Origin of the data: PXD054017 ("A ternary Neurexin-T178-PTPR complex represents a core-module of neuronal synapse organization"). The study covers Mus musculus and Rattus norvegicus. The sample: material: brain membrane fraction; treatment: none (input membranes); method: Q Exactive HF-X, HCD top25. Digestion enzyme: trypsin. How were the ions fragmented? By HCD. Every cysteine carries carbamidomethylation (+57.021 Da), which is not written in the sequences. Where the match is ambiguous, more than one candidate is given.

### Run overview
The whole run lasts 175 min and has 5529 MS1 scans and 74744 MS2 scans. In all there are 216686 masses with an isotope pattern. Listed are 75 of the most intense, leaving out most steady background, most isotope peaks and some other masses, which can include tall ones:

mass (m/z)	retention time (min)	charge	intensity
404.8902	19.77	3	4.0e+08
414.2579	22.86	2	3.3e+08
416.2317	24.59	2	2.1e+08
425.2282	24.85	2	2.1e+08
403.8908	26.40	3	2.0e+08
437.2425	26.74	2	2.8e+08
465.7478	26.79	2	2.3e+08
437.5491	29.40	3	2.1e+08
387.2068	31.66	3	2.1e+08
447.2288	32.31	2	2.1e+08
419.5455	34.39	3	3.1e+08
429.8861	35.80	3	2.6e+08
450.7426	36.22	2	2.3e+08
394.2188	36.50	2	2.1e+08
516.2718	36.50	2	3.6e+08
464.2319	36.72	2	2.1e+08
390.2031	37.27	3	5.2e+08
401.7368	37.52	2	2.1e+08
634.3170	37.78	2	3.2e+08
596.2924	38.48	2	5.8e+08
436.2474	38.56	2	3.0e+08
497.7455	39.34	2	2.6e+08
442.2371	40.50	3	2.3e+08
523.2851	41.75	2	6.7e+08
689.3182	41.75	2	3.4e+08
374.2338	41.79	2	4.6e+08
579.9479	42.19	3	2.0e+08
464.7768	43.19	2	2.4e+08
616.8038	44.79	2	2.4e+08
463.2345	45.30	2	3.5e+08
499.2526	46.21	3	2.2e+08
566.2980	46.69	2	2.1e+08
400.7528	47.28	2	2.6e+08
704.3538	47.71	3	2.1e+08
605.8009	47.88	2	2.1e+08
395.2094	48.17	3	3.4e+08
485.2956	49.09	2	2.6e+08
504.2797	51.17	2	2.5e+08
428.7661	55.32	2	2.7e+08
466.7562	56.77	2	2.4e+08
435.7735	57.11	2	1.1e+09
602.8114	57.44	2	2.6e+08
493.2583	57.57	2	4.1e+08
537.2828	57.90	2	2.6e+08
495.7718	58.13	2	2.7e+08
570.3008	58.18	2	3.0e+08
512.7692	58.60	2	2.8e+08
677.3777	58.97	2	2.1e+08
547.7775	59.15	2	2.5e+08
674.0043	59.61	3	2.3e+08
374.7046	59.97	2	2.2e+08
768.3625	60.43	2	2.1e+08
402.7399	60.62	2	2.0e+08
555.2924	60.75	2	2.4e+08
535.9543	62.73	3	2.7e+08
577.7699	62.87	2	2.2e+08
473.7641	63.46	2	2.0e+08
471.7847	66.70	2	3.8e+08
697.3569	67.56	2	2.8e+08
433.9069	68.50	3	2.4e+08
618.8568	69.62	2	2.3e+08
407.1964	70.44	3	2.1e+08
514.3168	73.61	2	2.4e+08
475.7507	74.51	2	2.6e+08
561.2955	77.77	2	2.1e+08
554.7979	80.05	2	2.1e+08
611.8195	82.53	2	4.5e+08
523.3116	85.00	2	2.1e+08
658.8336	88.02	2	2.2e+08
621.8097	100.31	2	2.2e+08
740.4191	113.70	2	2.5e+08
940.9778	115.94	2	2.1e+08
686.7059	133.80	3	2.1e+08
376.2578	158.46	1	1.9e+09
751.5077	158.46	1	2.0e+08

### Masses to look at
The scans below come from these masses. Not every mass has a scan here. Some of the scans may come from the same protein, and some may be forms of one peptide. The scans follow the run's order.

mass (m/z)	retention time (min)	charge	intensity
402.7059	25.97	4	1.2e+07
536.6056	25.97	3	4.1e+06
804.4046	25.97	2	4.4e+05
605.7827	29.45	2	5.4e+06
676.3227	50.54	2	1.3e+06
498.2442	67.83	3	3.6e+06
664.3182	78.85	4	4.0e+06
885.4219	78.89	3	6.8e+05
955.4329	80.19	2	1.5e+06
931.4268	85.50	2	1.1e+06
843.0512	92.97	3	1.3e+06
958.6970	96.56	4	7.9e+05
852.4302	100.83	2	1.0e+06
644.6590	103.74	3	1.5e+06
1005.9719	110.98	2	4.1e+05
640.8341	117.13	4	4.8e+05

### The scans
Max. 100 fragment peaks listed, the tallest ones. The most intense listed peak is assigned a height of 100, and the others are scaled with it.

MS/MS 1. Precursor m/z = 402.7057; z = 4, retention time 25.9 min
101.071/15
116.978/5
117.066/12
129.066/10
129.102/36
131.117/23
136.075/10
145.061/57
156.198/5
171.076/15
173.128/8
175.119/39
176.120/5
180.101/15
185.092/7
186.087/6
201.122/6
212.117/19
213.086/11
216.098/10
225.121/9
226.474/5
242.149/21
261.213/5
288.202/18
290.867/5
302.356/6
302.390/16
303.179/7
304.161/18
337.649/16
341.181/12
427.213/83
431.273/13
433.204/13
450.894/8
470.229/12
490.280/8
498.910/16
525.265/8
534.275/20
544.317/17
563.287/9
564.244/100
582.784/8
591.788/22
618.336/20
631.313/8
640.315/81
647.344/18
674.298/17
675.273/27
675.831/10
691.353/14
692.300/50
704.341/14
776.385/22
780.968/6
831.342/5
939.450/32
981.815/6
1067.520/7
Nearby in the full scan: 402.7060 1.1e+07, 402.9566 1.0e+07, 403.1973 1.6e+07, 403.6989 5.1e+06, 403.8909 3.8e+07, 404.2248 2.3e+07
Marked peaks:
* 427.213 = y10^3+
* 640.315 = y10^2+
* 145.061 = int(SG)
* 175.119 = y1
* 939.450 = y7
* 591.788 = y9^2+
* 776.385 = y6
* 534.275 = y8^2+
* 647.344 = y5
* 498.910 = y13^3+
* 101.071 = immonium Q
* 704.341 = y12^2+
* 431.273 = y3
* 117.066 = int(SG-CO)
* 341.181 = int(PDK)
* 470.229 = y7^2+
* 213.086 = int(PD)
* 675.831 = y11^2+
* 129.066 = int(GA)
* 216.098 = int(SGA)
* 136.075 = immonium Y
* 173.128 = a2
* 631.313 = y10-H2O^2+
* 525.265 = y8-H2O^2+
* 582.784 = y9-H2O^2+
* 450.894 = y11^3+
* 185.092 = int(PD-CO)
* 303.179 = y2
* 201.122 = b2
* 176.120 = y1 isotope
Best hit: ISGAPDKYESEKQR
Confidence: firm
From: Myelin-associated glycoprotein (Mag, P20917)

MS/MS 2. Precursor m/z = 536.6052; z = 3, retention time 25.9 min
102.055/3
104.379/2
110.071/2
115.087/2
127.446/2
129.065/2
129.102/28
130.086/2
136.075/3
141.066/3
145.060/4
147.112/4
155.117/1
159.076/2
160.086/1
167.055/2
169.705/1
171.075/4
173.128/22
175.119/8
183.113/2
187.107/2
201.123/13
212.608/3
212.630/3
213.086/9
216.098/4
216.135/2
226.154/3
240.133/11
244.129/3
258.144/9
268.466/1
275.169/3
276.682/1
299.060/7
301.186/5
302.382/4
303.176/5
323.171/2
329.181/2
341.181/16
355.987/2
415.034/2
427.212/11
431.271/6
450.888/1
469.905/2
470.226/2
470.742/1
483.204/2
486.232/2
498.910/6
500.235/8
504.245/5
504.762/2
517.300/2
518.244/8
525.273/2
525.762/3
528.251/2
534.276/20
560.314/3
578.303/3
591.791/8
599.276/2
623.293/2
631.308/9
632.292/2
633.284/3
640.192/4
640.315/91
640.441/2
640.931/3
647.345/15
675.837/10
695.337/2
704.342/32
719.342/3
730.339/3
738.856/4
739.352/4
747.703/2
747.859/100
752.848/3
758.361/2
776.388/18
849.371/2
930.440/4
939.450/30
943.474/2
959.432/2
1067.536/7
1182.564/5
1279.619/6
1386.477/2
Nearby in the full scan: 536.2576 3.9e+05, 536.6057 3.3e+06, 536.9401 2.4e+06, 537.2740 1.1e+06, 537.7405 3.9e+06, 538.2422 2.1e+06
Same neutral mass as scan 1, in a different charge state and at about the same time. Shared peaks include scan 1's y7^2+, y8^2+, y9^2+, y10^2+, y11^2+, y11^3+, y12^2+ and y13^3+.
Marked peaks:
* 747.859 = y13^2+
* 640.315 = y10^2+
* 704.342 = y12^2+
* 939.450 = y7
* 173.128 = a2
* 534.276 = y8^2+
* 776.388 = y6
* 341.181 = int(PDK)
* 647.345 = y5
* 201.123 = b2
* 240.133 = b3-H2O
* 675.837 = y11^2+
* 213.086 = int(PD)
* 631.308 = y10-H2O^2+
* 258.144 = b3
* 175.119 = y1
* 591.791 = y9^2+
* 1067.536 = y8
* 1279.619 = y10
* 431.271 = y3
* 498.910 = y13^3+
* 504.245 = int(PDKY)
* 301.186 = a4
* 1182.564 = y9
* 303.176 = y2
* 739.352 = y13-NH3^2+
* 145.060 = int(SG)
* 738.856 = y13-H2O^2+
* 216.098 = int(SGA)
* 244.129 = int(DK)
* 633.284 = int(PDKYE)
* 560.314 = y4
* 102.055 = immonium E
* 136.075 = immonium Y
* 525.762 = y8-NH3^2+
* 329.181 = b4
* 183.113 = b2-H2O
* 470.226 = y7^2+
* 695.337 = y12-H2O^2+
* 469.905 = y12^3+
* 525.273 = y8-H2O^2+
* 129.065 = int(GA)
* 216.135 = int(DK-CO)
* 450.888 = y11^3+
Best hit: ISGAPDKYESEKQR
Confidence: firm
From: Myelin-associated glycoprotein (Mag, P20917)

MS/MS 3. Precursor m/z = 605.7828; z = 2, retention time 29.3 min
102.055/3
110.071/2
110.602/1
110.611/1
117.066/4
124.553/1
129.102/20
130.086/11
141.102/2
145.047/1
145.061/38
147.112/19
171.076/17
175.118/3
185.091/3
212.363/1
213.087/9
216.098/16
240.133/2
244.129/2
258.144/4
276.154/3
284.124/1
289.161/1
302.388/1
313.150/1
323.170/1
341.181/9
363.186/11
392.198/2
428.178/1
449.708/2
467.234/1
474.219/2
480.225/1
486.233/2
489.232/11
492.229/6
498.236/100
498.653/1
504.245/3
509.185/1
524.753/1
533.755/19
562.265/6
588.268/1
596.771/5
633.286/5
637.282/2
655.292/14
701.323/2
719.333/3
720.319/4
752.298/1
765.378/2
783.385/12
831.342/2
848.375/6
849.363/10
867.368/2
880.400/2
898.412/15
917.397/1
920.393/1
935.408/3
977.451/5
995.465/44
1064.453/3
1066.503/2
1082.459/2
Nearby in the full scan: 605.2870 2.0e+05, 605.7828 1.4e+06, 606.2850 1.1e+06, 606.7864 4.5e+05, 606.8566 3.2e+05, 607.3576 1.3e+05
Marked peaks:
* 498.236 = y8^2+
* 995.465 = y8
* 145.061 = b2
* 129.102 = y1-H2O
* 533.755 = y9^2+
* 147.112 = y1
* 216.098 = b3
* 898.412 = y7
* 655.292 = y5
* 783.385 = y6
* 130.086 = y1-NH3
* 363.186 = y3
* 489.232 = y8-H2O^2+
* 213.087 = int(PD)
* 341.181 = int(PDK)
* 562.265 = y10^2+
* 492.229 = y4
* 848.375 = b8
* 633.286 = int(PDKYE)
* 596.771 = prec-H2O^2+
* 977.451 = y8-H2O
* 117.066 = a2
* 258.144 = y2-H2O
* 720.319 = int(PDKYES)
* 1064.453 = b10
* 276.154 = y2
* 719.333 = b7
* 102.055 = immonium E
* 935.408 = b9
* 504.245 = int(PDKY)
* 185.091 = int(PD-CO)
* 831.342 = b8-NH3
* 449.708 = y7^2+
* 637.282 = y5-H2O
* 1066.503 = y9
* 701.323 = b7-H2O
* 392.198 = y6^2+
* 474.219 = y4-H2O
* 765.378 = y6-H2O
* 244.129 = int(DK)
* 880.400 = y7-H2O
* 917.397 = b9-H2O
* 428.178 = b5
* 524.753 = y9-H2O^2+
* 509.185 = int(YESE)
* 313.150 = b4
* 284.124 = int(APD)
Best hit: SGAPDKYESEK
Confidence: firm
From: Myelin-associated glycoprotein (Mag, P20917)

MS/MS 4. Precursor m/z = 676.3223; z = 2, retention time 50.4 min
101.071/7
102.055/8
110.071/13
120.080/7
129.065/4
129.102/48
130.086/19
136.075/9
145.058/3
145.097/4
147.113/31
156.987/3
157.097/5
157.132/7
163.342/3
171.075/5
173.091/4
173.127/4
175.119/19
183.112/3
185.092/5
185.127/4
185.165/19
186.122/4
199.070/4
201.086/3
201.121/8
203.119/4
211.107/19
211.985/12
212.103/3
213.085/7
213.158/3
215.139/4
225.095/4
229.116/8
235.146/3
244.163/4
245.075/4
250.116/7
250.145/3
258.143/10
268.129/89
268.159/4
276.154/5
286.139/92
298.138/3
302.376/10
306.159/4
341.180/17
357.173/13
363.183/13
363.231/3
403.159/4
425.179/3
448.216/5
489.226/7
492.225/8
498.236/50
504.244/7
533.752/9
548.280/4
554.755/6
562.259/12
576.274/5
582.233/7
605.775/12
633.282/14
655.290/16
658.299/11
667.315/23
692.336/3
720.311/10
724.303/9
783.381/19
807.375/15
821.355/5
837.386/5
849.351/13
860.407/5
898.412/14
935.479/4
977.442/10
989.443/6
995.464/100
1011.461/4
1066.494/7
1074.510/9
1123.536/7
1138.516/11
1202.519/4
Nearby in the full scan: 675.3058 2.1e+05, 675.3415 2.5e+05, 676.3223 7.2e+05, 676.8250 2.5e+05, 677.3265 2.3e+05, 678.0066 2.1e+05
Against scan 3, the neutral mass is about 141.08 Da heavier. Shared peaks include scan 3's y5, y6, y7, y8, y8^2+, y9, y9^2+ and y10^2+. Moved by the same mass: scan 3's b2 to 286.139 (b3 here), b3 to 357.173 (b4 here), b7 to 860.407 (b8 here), b8 to 989.443 (b9 here).
Marked peaks:
* 995.464 = y8
* 286.139 = b3
* 268.129 = b3-H2O
* 498.236 = y8^2+
* 129.102 = y1-H2O
* 147.113 = y1
* 667.315 = prec-H2O^2+
* 211.107 = b2-H2O
* 130.086 = y1-NH3
* 783.381 = y6
* 341.180 = int(PDK)
* 655.290 = y5
* 633.282 = int(PDKYE)
* 898.412 = y7
* 357.173 = b4
* 363.183 = y3
* 562.259 = y10^2+
* 605.775 = y11^2+
* 977.442 = y8-H2O
* 258.143 = a3
* 720.311 = int(PDKYES)
* 533.752 = y9^2+
* 136.075 = immonium Y
* 492.225 = y4
* 102.055 = immonium E
* 229.116 = b2
* 201.121 = a2
* 1066.494 = y9
* 101.071 = int(GA-CO)
* 489.226 = y8-H2O^2+
* 504.244 = int(PDKY)
* 1123.536 = y10
* 213.085 = int(PD)
* 989.443 = b9
* 860.407 = b8
* 185.092 = int(PD-CO)
* 276.154 = y2
* 129.065 = int(GA)
* 145.058 = int(SG)
Best hit: (+27.99)-ISGAPDKYESEK
Confidence: good
From: Myelin-associated glycoprotein (Mag, P20917)

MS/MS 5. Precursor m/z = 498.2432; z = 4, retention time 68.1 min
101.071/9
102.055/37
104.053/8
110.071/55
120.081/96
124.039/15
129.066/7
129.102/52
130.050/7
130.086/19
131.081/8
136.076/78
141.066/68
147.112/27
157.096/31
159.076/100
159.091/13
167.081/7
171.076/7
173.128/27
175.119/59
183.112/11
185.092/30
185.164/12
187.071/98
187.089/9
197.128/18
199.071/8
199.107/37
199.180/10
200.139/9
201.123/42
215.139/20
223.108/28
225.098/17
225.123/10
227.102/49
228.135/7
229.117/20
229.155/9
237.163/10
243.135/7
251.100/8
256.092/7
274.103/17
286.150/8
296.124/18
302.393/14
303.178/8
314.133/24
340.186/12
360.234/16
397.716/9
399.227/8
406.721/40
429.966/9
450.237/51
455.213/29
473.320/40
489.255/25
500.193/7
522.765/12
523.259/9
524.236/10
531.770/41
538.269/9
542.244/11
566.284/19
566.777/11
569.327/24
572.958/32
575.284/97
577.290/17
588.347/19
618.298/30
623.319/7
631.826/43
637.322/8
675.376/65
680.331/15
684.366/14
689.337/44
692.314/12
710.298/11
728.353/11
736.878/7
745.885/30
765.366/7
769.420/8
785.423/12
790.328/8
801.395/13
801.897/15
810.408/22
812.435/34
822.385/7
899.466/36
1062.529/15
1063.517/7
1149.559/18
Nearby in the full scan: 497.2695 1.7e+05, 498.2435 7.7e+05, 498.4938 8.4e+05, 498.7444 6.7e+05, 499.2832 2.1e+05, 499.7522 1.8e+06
Marked peaks:
* 159.076 = a2
* 187.071 = b2
* 575.284 = y10^2+
* 136.076 = immonium Y
* 675.376 = y6
* 175.119 = y1
* 110.071 = immonium H
* 450.237 = y8^2+
* 227.102 = int(PE)
* 689.337 = y12^2+
* 631.826 = y11^2+
* 201.123 = int(LS)
* 531.770 = y9^2+
* 406.721 = y7^2+
* 473.320 = y4
* 102.055 = immonium E
* 199.107 = int(PE-CO)
* 899.466 = y8
* 812.435 = y7
* 572.958 = y15^3+
* 157.096 = int(SP-CO)
* 745.885 = y13^2+
* 185.092 = int(SP)
* 455.213 = int(PELD)
* 223.108 = int(SY-CO)
* 173.128 = int(LS-CO)
* 314.133 = int(ESP)
* 810.408 = y14^2+
* 215.139 = int(EL-CO)
* 229.117 = int(LD)
* 588.347 = y5
* 566.284 = y10-H2O^2+
* 296.124 = int(ESP-H2O)
* 1149.559 = y10
* 274.103 = b3
* 225.098 = int(SH)
* 360.234 = y3
* 1062.529 = y9
* 801.897 = y14-NH3^2+
* 680.331 = y12-H2O^2+
* 801.395 = y14-H2O^2+
* 340.186 = int(PEL)
* 522.765 = y9-H2O^2+
* 710.298 = b7-H2O
* 566.777 = y10-NH3^2+
* 183.112 = int(LS-H2O)
* 237.163 = y4^2+
* 225.123 = int(EL-H2O)
* 397.716 = y7-H2O^2+
* 429.966 = y15^4+
* 523.259 = y9-NH3^2+
* 251.100 = int(SY)
* 1063.517 = y9 isotope
* 500.193 = b5
* 243.135 = int(EL)
* 623.319 = y11-NH3^2+
* 256.092 = b3-H2O
* 167.081 = int(SP-H2O)
* 736.878 = y13-H2O^2+
Best hit: GESPELDLSYSHSDLGKR
Confidence: firm
From: Myelin-associated glycoprotein (Mag, P20917)

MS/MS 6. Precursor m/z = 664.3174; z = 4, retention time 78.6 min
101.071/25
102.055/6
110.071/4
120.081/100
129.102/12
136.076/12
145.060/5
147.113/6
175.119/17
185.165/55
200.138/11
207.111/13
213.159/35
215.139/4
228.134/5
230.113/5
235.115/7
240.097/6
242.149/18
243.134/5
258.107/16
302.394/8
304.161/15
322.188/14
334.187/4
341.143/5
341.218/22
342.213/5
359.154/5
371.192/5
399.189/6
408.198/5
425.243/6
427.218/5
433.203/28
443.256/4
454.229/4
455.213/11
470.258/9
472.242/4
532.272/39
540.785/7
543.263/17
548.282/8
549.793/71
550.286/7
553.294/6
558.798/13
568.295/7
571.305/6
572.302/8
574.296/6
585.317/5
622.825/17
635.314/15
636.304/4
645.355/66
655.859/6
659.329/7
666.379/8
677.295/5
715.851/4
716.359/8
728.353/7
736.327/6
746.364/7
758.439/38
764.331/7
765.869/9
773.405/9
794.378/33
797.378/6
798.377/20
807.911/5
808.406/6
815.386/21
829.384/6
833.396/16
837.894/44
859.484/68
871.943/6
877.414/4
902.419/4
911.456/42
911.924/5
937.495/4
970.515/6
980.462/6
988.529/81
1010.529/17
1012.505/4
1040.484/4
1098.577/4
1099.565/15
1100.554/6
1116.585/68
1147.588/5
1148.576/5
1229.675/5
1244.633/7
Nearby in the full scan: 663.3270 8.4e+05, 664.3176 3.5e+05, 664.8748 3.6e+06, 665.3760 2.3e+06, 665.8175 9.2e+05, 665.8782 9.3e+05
Marked peaks:
* 120.081 = immonium F
* 837.894 = y15^2+
* 911.456 = y7
* 794.378 = y14^2+
* 815.386 = b8-H2O
* 798.377 = y6
* 1010.529 = y8
* 622.825 = y10^2+
* 175.119 = y1
* 833.396 = b8
* 635.314 = y5
* 322.188 = y2
* 136.076 = immonium Y
* 765.869 = y13^2+
* 548.282 = y4
* 572.302 = b5
* 728.353 = b7-H2O
* 1244.633 = y10
* 746.364 = b7
* 659.329 = b6
* 102.055 = immonium E
* 829.384 = y15-NH3^2+
* 574.296 = y9^2+
* 980.462 = b9
* 408.198 = b8-H2O^2+
* 1147.588 = y9
* 1148.576 = y9 isotope
* 342.213 = b3
* 110.071 = immonium H
* 902.419 = y16-H2O^2+
* 443.256 = b4
* 334.187 = int(PHV)
Best hit: KNVTESSSFSGGDNPHVLYSPEFR
Confidence: firm
From: Myelin-associated glycoprotein (Mag, P20917)
Likely also present: VLQETILVEER [z=2] - b2 213.159, y2 304.161, b3 341.218, y3 433.203, b4 470.258, y4 532.272, b5 571.305, y5 645.355, y6 758.439, y7 859.484, y8 988.529, y9 1116.585, y10 1229.675

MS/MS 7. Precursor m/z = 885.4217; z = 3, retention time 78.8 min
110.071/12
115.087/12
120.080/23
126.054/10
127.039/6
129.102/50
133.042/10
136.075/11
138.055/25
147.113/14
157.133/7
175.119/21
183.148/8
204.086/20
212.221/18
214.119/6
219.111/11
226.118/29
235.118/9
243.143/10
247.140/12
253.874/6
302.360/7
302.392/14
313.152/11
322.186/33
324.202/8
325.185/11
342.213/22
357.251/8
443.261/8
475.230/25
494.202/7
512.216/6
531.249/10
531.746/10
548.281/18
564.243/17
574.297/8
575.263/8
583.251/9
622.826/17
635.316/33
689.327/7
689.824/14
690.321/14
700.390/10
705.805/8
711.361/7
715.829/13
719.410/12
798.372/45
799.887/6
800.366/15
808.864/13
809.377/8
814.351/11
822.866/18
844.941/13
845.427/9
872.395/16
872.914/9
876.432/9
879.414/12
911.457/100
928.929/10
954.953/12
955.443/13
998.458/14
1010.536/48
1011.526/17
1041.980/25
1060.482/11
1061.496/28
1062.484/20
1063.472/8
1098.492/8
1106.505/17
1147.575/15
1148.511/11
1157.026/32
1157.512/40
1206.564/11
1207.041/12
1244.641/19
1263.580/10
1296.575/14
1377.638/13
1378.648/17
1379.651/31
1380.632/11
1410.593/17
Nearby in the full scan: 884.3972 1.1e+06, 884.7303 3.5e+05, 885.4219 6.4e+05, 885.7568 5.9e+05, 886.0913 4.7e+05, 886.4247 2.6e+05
Same neutral mass as scan 6, in a different charge state and at about the same time. Shared peaks include scan 6's y5, y6, y7, y8, y9, y9^2+, y10 and y10^2+.
Marked peaks:
* 911.457 = y7
* 1010.536 = y8
* 798.372 = y6
* 1157.512 = y21^2+ isotope
* 322.186 = y2
* 635.316 = y5
* 1157.026 = y21^2+
* 226.118 = y3^2+
* 1041.980 = y19^2+
* 120.080 = immonium F
* 342.213 = b3
* 175.119 = y1
* 1244.641 = y10
* 822.866 = b16^2+
* 548.281 = y4
* 1106.505 = y20^2+
* 1410.593 = b14
* 622.826 = y10^2+
* 1011.526 = y8 isotope
* 872.395 = b17^2+
* 1147.575 = y9
* 998.458 = y18^2+
* 1296.575 = b13
* 955.443 = y17^2+ isotope
* 110.071 = immonium H
* 879.414 = prec-H2O^3+
* 954.953 = y17^2+
* 1148.511 = y21-NH3^2+
* 814.351 = b16-NH3^2+
* 1206.564 = y22^2+
* 136.075 = immonium Y
* 325.185 = b3-NH3
* 243.143 = b2
* 928.929 = b18^2+
* 1263.580 = y23^2+
* 531.249 = y4-NH3
* 235.118 = int(PH)
* 443.261 = b4
* 574.297 = y9^2+
* 705.805 = b14^2+
* 324.202 = b3-H2O
* 214.119 = int(NV)
Best hit: KNVTESSSFSGGDNPHVLYSPEFR
Confidence: firm
From: Myelin-associated glycoprotein (Mag, P20917)

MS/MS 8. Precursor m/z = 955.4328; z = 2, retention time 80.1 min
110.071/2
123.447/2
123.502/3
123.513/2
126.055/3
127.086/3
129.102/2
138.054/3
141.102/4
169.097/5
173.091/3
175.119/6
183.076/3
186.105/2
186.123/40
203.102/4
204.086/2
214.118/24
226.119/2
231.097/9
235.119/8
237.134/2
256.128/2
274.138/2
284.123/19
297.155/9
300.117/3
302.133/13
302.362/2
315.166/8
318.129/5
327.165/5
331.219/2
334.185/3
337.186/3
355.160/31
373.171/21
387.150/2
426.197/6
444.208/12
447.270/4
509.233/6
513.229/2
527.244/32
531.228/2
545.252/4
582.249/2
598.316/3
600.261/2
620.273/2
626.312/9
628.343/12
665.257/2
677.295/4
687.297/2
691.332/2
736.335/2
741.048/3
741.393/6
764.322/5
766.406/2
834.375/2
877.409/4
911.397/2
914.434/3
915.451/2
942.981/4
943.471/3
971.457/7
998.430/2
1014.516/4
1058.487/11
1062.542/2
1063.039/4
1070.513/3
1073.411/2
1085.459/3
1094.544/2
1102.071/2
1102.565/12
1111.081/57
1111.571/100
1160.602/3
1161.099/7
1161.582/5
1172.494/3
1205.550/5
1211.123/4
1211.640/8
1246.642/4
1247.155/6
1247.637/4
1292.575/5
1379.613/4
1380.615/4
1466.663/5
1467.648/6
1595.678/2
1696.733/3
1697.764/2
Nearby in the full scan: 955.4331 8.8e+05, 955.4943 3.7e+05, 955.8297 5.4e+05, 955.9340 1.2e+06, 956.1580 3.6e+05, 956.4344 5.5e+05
Marked peaks:
* 186.123 = a2
* 214.118 = b2
* 628.343 = y5
* 444.208 = b4
* 1058.487 = y10
* 297.155 = b3-H2O
* 315.166 = b3
* 971.457 = y9
* 426.197 = b4-H2O
* 1467.648 = y14 isotope
* 1205.550 = y11
* 1466.663 = y14
* 318.129 = int(TES)
* 1292.575 = y12
* 447.270 = int(PHVL)
* 334.185 = int(PHV)
* 914.434 = y8
* 1696.733 = y16
* 300.117 = int(TES-H2O)
* 915.451 = y8 isotope
* 110.071 = immonium H
* 1697.764 = y16 isotope
* 834.375 = b8-H2O
* 600.261 = b6-H2O
* 1595.678 = y15
* 513.229 = b5-H2O
* 687.297 = b7-H2O
Best hit: NVTESSSFSGGDNPHVLY
Confidence: firm
From: Myelin-associated glycoprotein (Mag, P20917)

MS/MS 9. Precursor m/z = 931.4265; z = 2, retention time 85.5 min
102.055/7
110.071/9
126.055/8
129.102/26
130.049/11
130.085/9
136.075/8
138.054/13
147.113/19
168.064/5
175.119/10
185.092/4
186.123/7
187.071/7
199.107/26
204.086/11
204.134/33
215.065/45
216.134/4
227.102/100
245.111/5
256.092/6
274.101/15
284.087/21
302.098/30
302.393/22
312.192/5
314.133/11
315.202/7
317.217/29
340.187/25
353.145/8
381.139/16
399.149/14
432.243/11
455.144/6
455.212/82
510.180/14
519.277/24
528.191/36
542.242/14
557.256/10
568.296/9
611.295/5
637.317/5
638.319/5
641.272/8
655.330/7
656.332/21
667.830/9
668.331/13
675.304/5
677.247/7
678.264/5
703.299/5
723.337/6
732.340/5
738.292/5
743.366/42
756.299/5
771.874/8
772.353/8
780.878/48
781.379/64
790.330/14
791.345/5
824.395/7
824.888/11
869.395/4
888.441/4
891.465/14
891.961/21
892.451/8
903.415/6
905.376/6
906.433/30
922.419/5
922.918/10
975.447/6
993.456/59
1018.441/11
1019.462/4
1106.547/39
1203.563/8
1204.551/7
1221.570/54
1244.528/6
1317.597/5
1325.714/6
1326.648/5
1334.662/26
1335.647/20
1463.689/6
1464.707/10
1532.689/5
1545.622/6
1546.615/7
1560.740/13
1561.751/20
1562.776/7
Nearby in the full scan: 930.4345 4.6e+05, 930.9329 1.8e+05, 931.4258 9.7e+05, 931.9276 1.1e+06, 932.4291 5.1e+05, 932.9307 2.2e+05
Marked peaks:
* 227.102 = int(PE)
* 455.212 = int(PELD)
* 781.379 = y14^2+ isotope
* 993.456 = y9
* 1221.570 = y11
* 780.878 = y14^2+
* 215.065 = b2
* 743.366 = y7
* 1106.547 = y10
* 528.191 = b5
* 204.134 = y2
* 906.433 = y8
* 302.098 = b3
* 317.217 = y3
* 199.107 = int(PE-CO)
* 129.102 = y1-H2O
* 1334.662 = y12
* 340.187 = int(PEL)
* 519.277 = y5
* 284.087 = b3-H2O
* 656.332 = y6
* 1561.751 = y14 isotope
* 1335.647 = y12 isotope
* 147.113 = y1
* 381.139 = b4-H2O
* 274.101 = a3
* 399.149 = b4
* 510.180 = b5-H2O
* 1560.740 = y14
* 668.331 = y12^2+ isotope
* 824.888 = y15^2+ isotope
* 432.243 = y4
* 314.133 = int(ESP)
* 1464.707 = y13 isotope
* 922.918 = prec-NH3^2+
* 667.830 = y12^2+
* 110.071 = immonium H
* 130.085 = y1-NH3
* 568.296 = int(PELDL)
* 641.272 = b6
* 772.353 = y14-NH3^2+
* 771.874 = y14-H2O^2+
* 136.075 = immonium Y
* 1203.563 = y11-H2O
* 187.071 = a2
* 1204.551 = y11-NH3
* 102.055 = immonium E
* 824.395 = y15^2+
* 186.123 = y2-H2O
* 1562.776 = y14 2nd isotope
* 1546.615 = b14 isotope
* 655.330 = int(PELDLS)
* 1463.689 = y13
* 1545.622 = b14
* 975.447 = y9-H2O
* 723.337 = y13-H2O^2+
* 756.299 = b7
* 738.292 = b7-H2O
* 611.295 = y11^2+
* 922.419 = prec-H2O^2+
* 638.319 = y6-H2O
* 732.340 = y13^2+
* 869.395 = b8
* 185.092 = int(SP)
Best hit: (+27.99)-GESPELDLSYSHSDLGK
Confidence: good
From: Myelin-associated glycoprotein (Mag, P20917)

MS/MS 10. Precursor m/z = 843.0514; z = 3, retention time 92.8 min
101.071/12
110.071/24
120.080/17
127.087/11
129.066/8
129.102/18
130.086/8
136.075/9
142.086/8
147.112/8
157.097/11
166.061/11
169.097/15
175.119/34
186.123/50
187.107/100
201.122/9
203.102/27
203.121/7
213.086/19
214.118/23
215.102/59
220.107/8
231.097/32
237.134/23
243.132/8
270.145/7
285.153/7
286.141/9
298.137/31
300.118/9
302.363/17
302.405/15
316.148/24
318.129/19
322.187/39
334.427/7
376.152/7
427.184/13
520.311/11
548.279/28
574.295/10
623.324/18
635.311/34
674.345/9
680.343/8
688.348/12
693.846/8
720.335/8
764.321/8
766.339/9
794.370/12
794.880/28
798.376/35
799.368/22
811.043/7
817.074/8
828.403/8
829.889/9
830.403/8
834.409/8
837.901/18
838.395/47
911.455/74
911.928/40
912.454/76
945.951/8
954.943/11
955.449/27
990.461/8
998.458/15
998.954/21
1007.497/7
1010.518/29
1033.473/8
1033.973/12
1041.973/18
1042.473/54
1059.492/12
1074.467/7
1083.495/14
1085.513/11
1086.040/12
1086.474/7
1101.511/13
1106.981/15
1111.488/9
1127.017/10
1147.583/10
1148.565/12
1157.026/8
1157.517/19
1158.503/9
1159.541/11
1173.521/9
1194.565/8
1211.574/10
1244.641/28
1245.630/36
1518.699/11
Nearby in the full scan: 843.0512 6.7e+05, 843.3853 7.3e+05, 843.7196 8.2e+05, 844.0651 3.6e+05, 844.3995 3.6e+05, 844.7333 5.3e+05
Against scan 6, this peptide measures about 127.11 Da lighter. Recurring here: that scan's y4, y5, y6, y7, y8, y9, y9^2+ and y10.
Marked peaks:
* 912.454 = y7 isotope
* 911.455 = y7
* 1042.473 = y19^2+
* 186.123 = a2
* 838.395 = y15^2+
* 911.928 = y16^2+
* 322.187 = y2
* 1245.630 = y10 isotope
* 798.376 = y6
* 175.119 = y1
* 635.311 = y5
* 231.097 = int(TE)
* 298.137 = b3-NH3
* 1010.518 = y8
* 794.880 = y14^2+
* 548.279 = y4
* 1244.641 = y10
* 203.102 = int(TE-CO)
* 955.449 = y17^2+
* 110.071 = immonium H
* 214.118 = b2
* 237.134 = int(HV)
* 799.368 = y6 isotope
* 998.954 = y18^2+
* 1157.517 = y21^2+
* 318.129 = int(TES)
* 213.086 = int(N(+0.98)P)
* 120.080 = immonium F
* 1106.981 = y20^2+
* 427.184 = b4-NH3
* 1033.973 = y19-NH3^2+
* 574.295 = y9^2+
* 1147.583 = y9
* 201.122 = int(VT)
* 829.889 = y15-NH3^2+
* 136.075 = immonium Y
* 766.339 = y13^2+
* 300.118 = int(TES-H2O)
* 1033.473 = y19-H2O^2+
* 990.461 = b19^2+
* 680.343 = y11^2+
* 830.403 = y15-NH3^2+ isotope
Best hit: NVTESSSFSGGDN(+0.98)PHVLYSPEFR
Confidence: good
From: Myelin-associated glycoprotein (Mag, P20917)

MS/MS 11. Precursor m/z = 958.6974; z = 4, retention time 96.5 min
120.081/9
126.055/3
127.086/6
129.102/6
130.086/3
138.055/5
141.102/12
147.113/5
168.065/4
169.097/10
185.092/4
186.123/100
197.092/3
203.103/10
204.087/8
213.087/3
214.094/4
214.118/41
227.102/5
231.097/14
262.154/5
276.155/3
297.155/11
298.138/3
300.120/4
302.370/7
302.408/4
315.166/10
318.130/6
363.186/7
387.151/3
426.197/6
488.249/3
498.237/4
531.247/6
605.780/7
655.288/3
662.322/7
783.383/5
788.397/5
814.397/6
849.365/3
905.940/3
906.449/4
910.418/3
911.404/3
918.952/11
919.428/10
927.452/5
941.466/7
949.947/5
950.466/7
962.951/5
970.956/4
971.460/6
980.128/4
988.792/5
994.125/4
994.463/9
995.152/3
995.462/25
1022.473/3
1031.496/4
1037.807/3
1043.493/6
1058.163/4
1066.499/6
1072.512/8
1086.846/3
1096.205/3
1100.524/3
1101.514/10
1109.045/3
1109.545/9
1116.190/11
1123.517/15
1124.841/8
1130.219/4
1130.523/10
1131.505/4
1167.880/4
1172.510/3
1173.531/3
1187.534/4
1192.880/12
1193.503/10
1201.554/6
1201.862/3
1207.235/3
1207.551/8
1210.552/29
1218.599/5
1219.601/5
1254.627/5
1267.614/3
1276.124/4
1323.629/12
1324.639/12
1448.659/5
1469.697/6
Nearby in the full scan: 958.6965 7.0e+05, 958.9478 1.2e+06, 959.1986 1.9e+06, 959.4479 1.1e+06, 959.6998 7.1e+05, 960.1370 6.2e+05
Against scan 3, the neutral mass is about 2621.21 Da heavier. Recurring here: scan 3's y1, y2, y3, y5, y6, y8, y8^2+ and y9.
Marked peaks:
* 186.123 = a2
* 214.118 = b2
* 1210.552 = y11
* 995.462 = y8
* 1123.517 = y10
* 231.097 = int(TE)
* 141.102 = int(AP-CO)
* 1324.639 = y12 isotope
* 1323.629 = y12
* 297.155 = b3-H2O
* 315.166 = b3
* 169.097 = int(AP)
* 203.103 = int(TE-CO)
* 120.081 = immonium F
* 994.463 = y27^3+ isotope
* 363.186 = y3
* 662.322 = y12^2+
* 605.780 = y11^2+
* 426.197 = b4-H2O
* 318.130 = int(TES)
* 1066.499 = y9
* 814.397 = y14^2+
* 129.102 = y1-H2O
* 1043.493 = y18-H2O^2+
* 971.460 = y17^2+ isotope
* 531.247 = b5
* 783.383 = y6
* 927.452 = y16^2+
* 227.102 = int(PE)
* 1218.599 = y21-NH3^2+
* 147.113 = y1
* 970.956 = y17^2+
* 498.237 = y8^2+
* 300.120 = int(TES-H2O)
* 994.125 = y27^3+
* 185.092 = int(SP)
* 130.086 = y1-NH3
* 1100.524 = y19-NH3^2+
* 276.155 = y2
* 197.092 = b2-NH3
* 213.087 = int(PD)
* 298.138 = b3-NH3
* 655.288 = y5
* 1109.045 = y19^2+
Best hit: NVTESSSFSGGDNPHVLYSPEFR(+0.98)ISGAPDKYESEK
Confidence: good
From: Myelin-associated glycoprotein (Mag, P20917)

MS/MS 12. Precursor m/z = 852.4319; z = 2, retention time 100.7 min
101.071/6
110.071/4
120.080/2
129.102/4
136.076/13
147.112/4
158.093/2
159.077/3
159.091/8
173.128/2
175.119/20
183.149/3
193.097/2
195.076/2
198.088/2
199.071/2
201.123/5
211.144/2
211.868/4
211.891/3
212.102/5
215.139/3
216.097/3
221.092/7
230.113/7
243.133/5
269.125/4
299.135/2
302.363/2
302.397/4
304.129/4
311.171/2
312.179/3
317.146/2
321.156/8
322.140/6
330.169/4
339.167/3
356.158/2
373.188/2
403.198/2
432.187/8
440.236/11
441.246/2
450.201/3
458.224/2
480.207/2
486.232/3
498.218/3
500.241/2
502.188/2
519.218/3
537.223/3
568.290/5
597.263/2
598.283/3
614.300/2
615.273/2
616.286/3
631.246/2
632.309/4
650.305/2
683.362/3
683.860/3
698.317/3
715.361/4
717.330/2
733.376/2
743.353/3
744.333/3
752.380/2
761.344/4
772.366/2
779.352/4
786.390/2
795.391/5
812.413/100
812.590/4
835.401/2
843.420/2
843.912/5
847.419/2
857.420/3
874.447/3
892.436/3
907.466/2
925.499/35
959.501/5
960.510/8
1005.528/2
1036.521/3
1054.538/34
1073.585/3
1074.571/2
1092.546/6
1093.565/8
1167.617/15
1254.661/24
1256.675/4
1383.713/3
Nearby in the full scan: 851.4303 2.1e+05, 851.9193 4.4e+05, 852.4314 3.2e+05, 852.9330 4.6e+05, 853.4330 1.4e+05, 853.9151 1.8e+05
Marked peaks:
* 812.413 = y7
* 925.499 = y8
* 1054.538 = y9
* 1254.661 = y11
* 175.119 = y1
* 1167.617 = y10
* 136.076 = immonium Y
* 440.236 = y4
* 432.187 = b4-H2O
* 221.092 = b2
* 230.113 = int(TQ)
* 101.071 = immonium Q
* 322.140 = b3
* 843.912 = prec-NH3^2+
* 243.133 = int(LE)
* 212.102 = int(TQ-H2O)
* 201.123 = int(SL)
* 795.391 = y7-NH3
* 568.290 = y5
* 110.071 = immonium H
* 715.361 = y6
* 304.129 = b3-H2O
* 779.352 = b7
* 761.344 = b7-H2O
* 632.309 = b6-H2O
* 330.169 = int(SLE)
* 537.223 = b5
* 216.097 = int(QS)
* 159.077 = int(GT)
* 312.179 = y2
* 1036.521 = y9-H2O
* 183.149 = int(LP-CO)
* 519.218 = b5-H2O
* 215.139 = int(LE-CO)
* 450.201 = b4
* 892.436 = b8
* 650.305 = b6
* 458.224 = int(QSLE)
* 373.188 = int(PFQ)
* 198.088 = int(QS-H2O)
* 173.128 = int(SL-CO)
* 843.420 = prec-H2O^2+
* 733.376 = y13-H2O^2+
* 120.080 = immonium F
* 317.146 = int(TQS)
* 211.144 = int(LP)
* 158.093 = y1-NH3
* 299.135 = int(TQS-H2O)
* 441.246 = y4 isotope
* 193.097 = a2
Best hit: YGTQSLELPFQGAHR
Confidence: firm
From: Myelin-associated glycoprotein (Mag, P20917)

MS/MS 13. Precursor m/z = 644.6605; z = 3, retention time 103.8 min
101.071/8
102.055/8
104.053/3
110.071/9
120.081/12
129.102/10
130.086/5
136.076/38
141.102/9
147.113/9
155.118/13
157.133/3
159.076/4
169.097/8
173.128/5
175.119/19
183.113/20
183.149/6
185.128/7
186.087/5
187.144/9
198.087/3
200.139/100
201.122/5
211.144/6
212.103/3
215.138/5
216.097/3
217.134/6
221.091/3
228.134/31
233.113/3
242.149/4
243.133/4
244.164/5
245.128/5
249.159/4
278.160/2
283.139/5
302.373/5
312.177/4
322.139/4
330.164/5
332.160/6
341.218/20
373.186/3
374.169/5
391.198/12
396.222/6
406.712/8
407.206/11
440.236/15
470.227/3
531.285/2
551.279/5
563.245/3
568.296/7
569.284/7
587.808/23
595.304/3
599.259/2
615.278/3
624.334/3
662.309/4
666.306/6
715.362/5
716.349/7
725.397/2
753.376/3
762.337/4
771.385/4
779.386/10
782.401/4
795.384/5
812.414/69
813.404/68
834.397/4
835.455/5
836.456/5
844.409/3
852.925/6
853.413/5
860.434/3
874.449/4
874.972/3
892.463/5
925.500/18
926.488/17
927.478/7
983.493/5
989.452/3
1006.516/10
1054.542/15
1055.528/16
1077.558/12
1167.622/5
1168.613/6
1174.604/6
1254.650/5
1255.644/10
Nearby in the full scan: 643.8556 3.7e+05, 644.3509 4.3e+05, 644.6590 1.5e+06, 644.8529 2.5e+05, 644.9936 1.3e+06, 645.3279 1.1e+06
Marked peaks:
* 200.139 = a2
* 812.414 = y7
* 813.404 = y7 isotope
* 136.076 = immonium Y
* 228.134 = b2
* 183.113 = int(SL-H2O)
* 175.119 = y1
* 925.500 = y8
* 926.488 = y8 isotope
* 1055.528 = y9 isotope
* 440.236 = y4
* 1054.542 = y9
* 391.198 = b3
* 120.081 = immonium F
* 110.071 = immonium H
* 101.071 = immonium Q
* 406.712 = y7^2+
* 102.055 = immonium E
* 568.296 = y5
* 927.478 = y8 2nd isotope
* 1168.613 = y10 isotope
* 211.144 = int(LP)
* 217.134 = int(PF-CO)
* 183.149 = int(LP-CO)
* 852.925 = y15^2+
* 330.164 = int(Q(+0.98)SL)
* 201.122 = int(SL)
* 1167.622 = y10
* 853.413 = y15^2+ isotope
* 795.384 = y7-NH3
* 1254.650 = y11
* 215.138 = int(LE-CO)
* 715.362 = y6
* 245.128 = int(PF)
* 374.169 = b3-NH3
* 186.087 = int(QG)
* 173.128 = int(SL-CO)
* 771.385 = y14^2+
* 322.139 = int(YGT)
* 243.133 = int(LE)
* 312.177 = y2
* 159.076 = int(GT)
* 221.091 = int(YG)
* 373.186 = b3-H2O
* 989.452 = b9-H2O
* 844.409 = y15-NH3^2+
Best hit: NLYGTQ(+0.98)SLELPFQGAHR
Confidence: tentative
Competing matches: NLYGTQSLELPFQ(+0.98)GAHR [tentative]
The doubt is over which residue is modified.
From: Myelin-associated glycoprotein (Mag, P20917)

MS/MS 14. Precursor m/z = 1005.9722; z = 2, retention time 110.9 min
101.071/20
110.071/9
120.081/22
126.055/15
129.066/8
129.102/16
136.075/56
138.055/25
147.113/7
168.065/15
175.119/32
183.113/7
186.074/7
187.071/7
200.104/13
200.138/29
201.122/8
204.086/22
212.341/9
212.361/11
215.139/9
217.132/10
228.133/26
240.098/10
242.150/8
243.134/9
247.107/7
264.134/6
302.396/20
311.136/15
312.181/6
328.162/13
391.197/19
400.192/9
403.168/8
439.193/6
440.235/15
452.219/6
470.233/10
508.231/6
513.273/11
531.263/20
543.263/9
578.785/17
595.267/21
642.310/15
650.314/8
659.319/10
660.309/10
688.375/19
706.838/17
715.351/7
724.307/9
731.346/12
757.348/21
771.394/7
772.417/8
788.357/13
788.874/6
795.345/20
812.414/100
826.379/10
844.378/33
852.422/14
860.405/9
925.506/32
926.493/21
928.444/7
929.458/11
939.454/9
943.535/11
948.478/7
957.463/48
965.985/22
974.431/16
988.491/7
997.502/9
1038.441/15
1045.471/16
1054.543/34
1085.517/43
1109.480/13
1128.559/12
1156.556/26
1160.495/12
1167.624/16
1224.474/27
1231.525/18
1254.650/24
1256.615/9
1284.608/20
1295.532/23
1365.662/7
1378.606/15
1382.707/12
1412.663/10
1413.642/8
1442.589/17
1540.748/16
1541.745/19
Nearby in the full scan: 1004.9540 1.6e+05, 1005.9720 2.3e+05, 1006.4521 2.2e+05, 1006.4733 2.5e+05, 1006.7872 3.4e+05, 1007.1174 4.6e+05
Against scan 12, the neutral mass is about 307.08 Da heavier. The peaks in common include scan 12's y2, y4, y6, y7, y8, y9, y10 and y11.
Marked peaks:
* 812.414 = y7
* 136.075 = immonium Y
* 1054.543 = y9
* 175.119 = y1
* 925.506 = y8
* 200.138 = a2
* 228.133 = b2
* 1254.650 = y11
* 120.081 = immonium F
* 531.263 = b5-H3PO4
* 101.071 = immonium Q
* 391.197 = b3
* 1167.624 = y10
* 440.235 = y4
* 1382.707 = y12
* 659.319 = b6-H3PO4
* 110.071 = immonium H
* 988.491 = b9-H3PO4
* 1365.662 = y12-NH3
* 715.351 = y6
* 312.181 = y2
Best hit: NLYGT(+79.97)QSLELPFQGAHR
Confidence: good
From: Myelin-associated glycoprotein (Mag, P20917)

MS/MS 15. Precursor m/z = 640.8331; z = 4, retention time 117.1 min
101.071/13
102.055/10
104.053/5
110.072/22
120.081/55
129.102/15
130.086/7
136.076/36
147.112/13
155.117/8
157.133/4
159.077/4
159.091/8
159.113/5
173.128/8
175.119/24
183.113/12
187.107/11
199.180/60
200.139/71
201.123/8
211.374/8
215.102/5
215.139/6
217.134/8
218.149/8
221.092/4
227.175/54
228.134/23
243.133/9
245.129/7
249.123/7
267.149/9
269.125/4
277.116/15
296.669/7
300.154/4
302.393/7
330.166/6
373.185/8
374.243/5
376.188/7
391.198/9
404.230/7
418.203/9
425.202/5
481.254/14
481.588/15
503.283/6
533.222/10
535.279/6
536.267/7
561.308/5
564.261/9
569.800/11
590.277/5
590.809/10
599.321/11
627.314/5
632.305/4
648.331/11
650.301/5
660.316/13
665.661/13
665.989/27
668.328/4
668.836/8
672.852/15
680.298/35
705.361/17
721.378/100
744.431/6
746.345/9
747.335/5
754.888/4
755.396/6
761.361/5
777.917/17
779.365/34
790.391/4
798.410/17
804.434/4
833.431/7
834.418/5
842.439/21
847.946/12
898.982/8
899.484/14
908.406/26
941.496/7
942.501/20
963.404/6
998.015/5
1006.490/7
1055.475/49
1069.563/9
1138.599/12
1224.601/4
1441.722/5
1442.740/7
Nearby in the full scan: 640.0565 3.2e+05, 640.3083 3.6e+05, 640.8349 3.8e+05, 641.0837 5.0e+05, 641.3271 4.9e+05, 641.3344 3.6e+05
Marked peaks:
* 721.378 = y12^2+
* 200.139 = a2
* 120.081 = immonium F
* 136.076 = immonium Y
* 228.134 = b2
* 110.072 = immonium H
* 842.439 = y14^2+
* 942.501 = y16^2+
* 777.917 = y13^2+
* 129.102 = y1-H2O
* 481.588 = y12^3+ isotope
* 672.852 = y11^2+
* 899.484 = y15^2+ isotope
* 481.254 = y12^3+
* 101.071 = immonium Q
* 147.112 = y1
* 599.321 = y10^2+
* 102.055 = immonium E
* 590.809 = y10-NH3^2+
* 243.133 = int(LE)
* 1069.563 = y9
* 391.198 = b3
* 746.345 = b7-H2O
* 217.134 = int(PF-CO)
* 159.091 = immonium W
* 898.982 = y15^2+
* 218.149 = y2
* 201.123 = y2-NH3
* 373.185 = b3-H2O
* 130.086 = y1-NH3
* 404.230 = y3
* 245.129 = int(PF)
* 833.431 = y14-H2O^2+
* 1006.490 = b9
* 941.496 = y7
* 1442.740 = y12 isotope
* 535.279 = y4
* 330.166 = int(SLE)
* 215.139 = int(LE-CO)
* 1441.722 = y12
* 998.015 = y17-NH3^2+
* 747.335 = b7-NH3
* 104.053 = immonium M
* 221.092 = int(YG)
* 159.077 = int(GT)
Best hit: NLYGTQSLELPFQGAHRLMWAK
Confidence: firm
From: Myelin-associated glycoprotein (Mag, P20917)
Likely also present: ILFEVFDENR [z=2] - y1 175.119, b2 227.175, b3 374.243, y3 418.203, b4 503.283, y4 533.222, y5 680.298, y6 779.365, y7 908.406, y8 1055.475

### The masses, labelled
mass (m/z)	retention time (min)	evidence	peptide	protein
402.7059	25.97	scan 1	ISGAPDKYESEKQR	Mag
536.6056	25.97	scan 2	ISGAPDKYESEKQR	Mag
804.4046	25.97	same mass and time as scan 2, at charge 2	ISGAPDKYESEKQR	Mag
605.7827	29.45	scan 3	SGAPDKYESEK	Mag
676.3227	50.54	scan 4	(+27.99)-ISGAPDKYESEK	Mag
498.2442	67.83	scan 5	GESPELDLSYSHSDLGKR	Mag
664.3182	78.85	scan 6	KNVTESSSFSGGDNPHVLYSPEFR	Mag
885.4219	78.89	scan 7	KNVTESSSFSGGDNPHVLYSPEFR	Mag
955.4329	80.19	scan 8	NVTESSSFSGGDNPHVLY	Mag
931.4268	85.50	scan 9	(+27.99)-GESPELDLSYSHSDLGK	Mag
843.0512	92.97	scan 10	NVTESSSFSGGDN(+0.98)PHVLYSPEFR	Mag
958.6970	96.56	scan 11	NVTESSSFSGGDNPHVLYSPEFR(+0.98)ISGAPDKYESEK	Mag
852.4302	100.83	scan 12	YGTQSLELPFQGAHR	Mag
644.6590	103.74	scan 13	NLYGTQ(+0.98)SLELPFQGAHR (site uncertain)	Mag
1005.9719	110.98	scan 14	NLYGT(+79.97)QSLELPFQGAHR	Mag
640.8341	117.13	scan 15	NLYGTQSLELPFQGAHRLMWAK	Mag

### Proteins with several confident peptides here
- Scans 1, 2, 3, 4, 5, 6, 7, 8, 9, 10, 11, 12, 13, 14 and 15: 12 peptides of Myelin-associated glycoprotein (Mag, P20917). These scans cover residues 492-513, 540-577 and 589-606 of its 627 residues.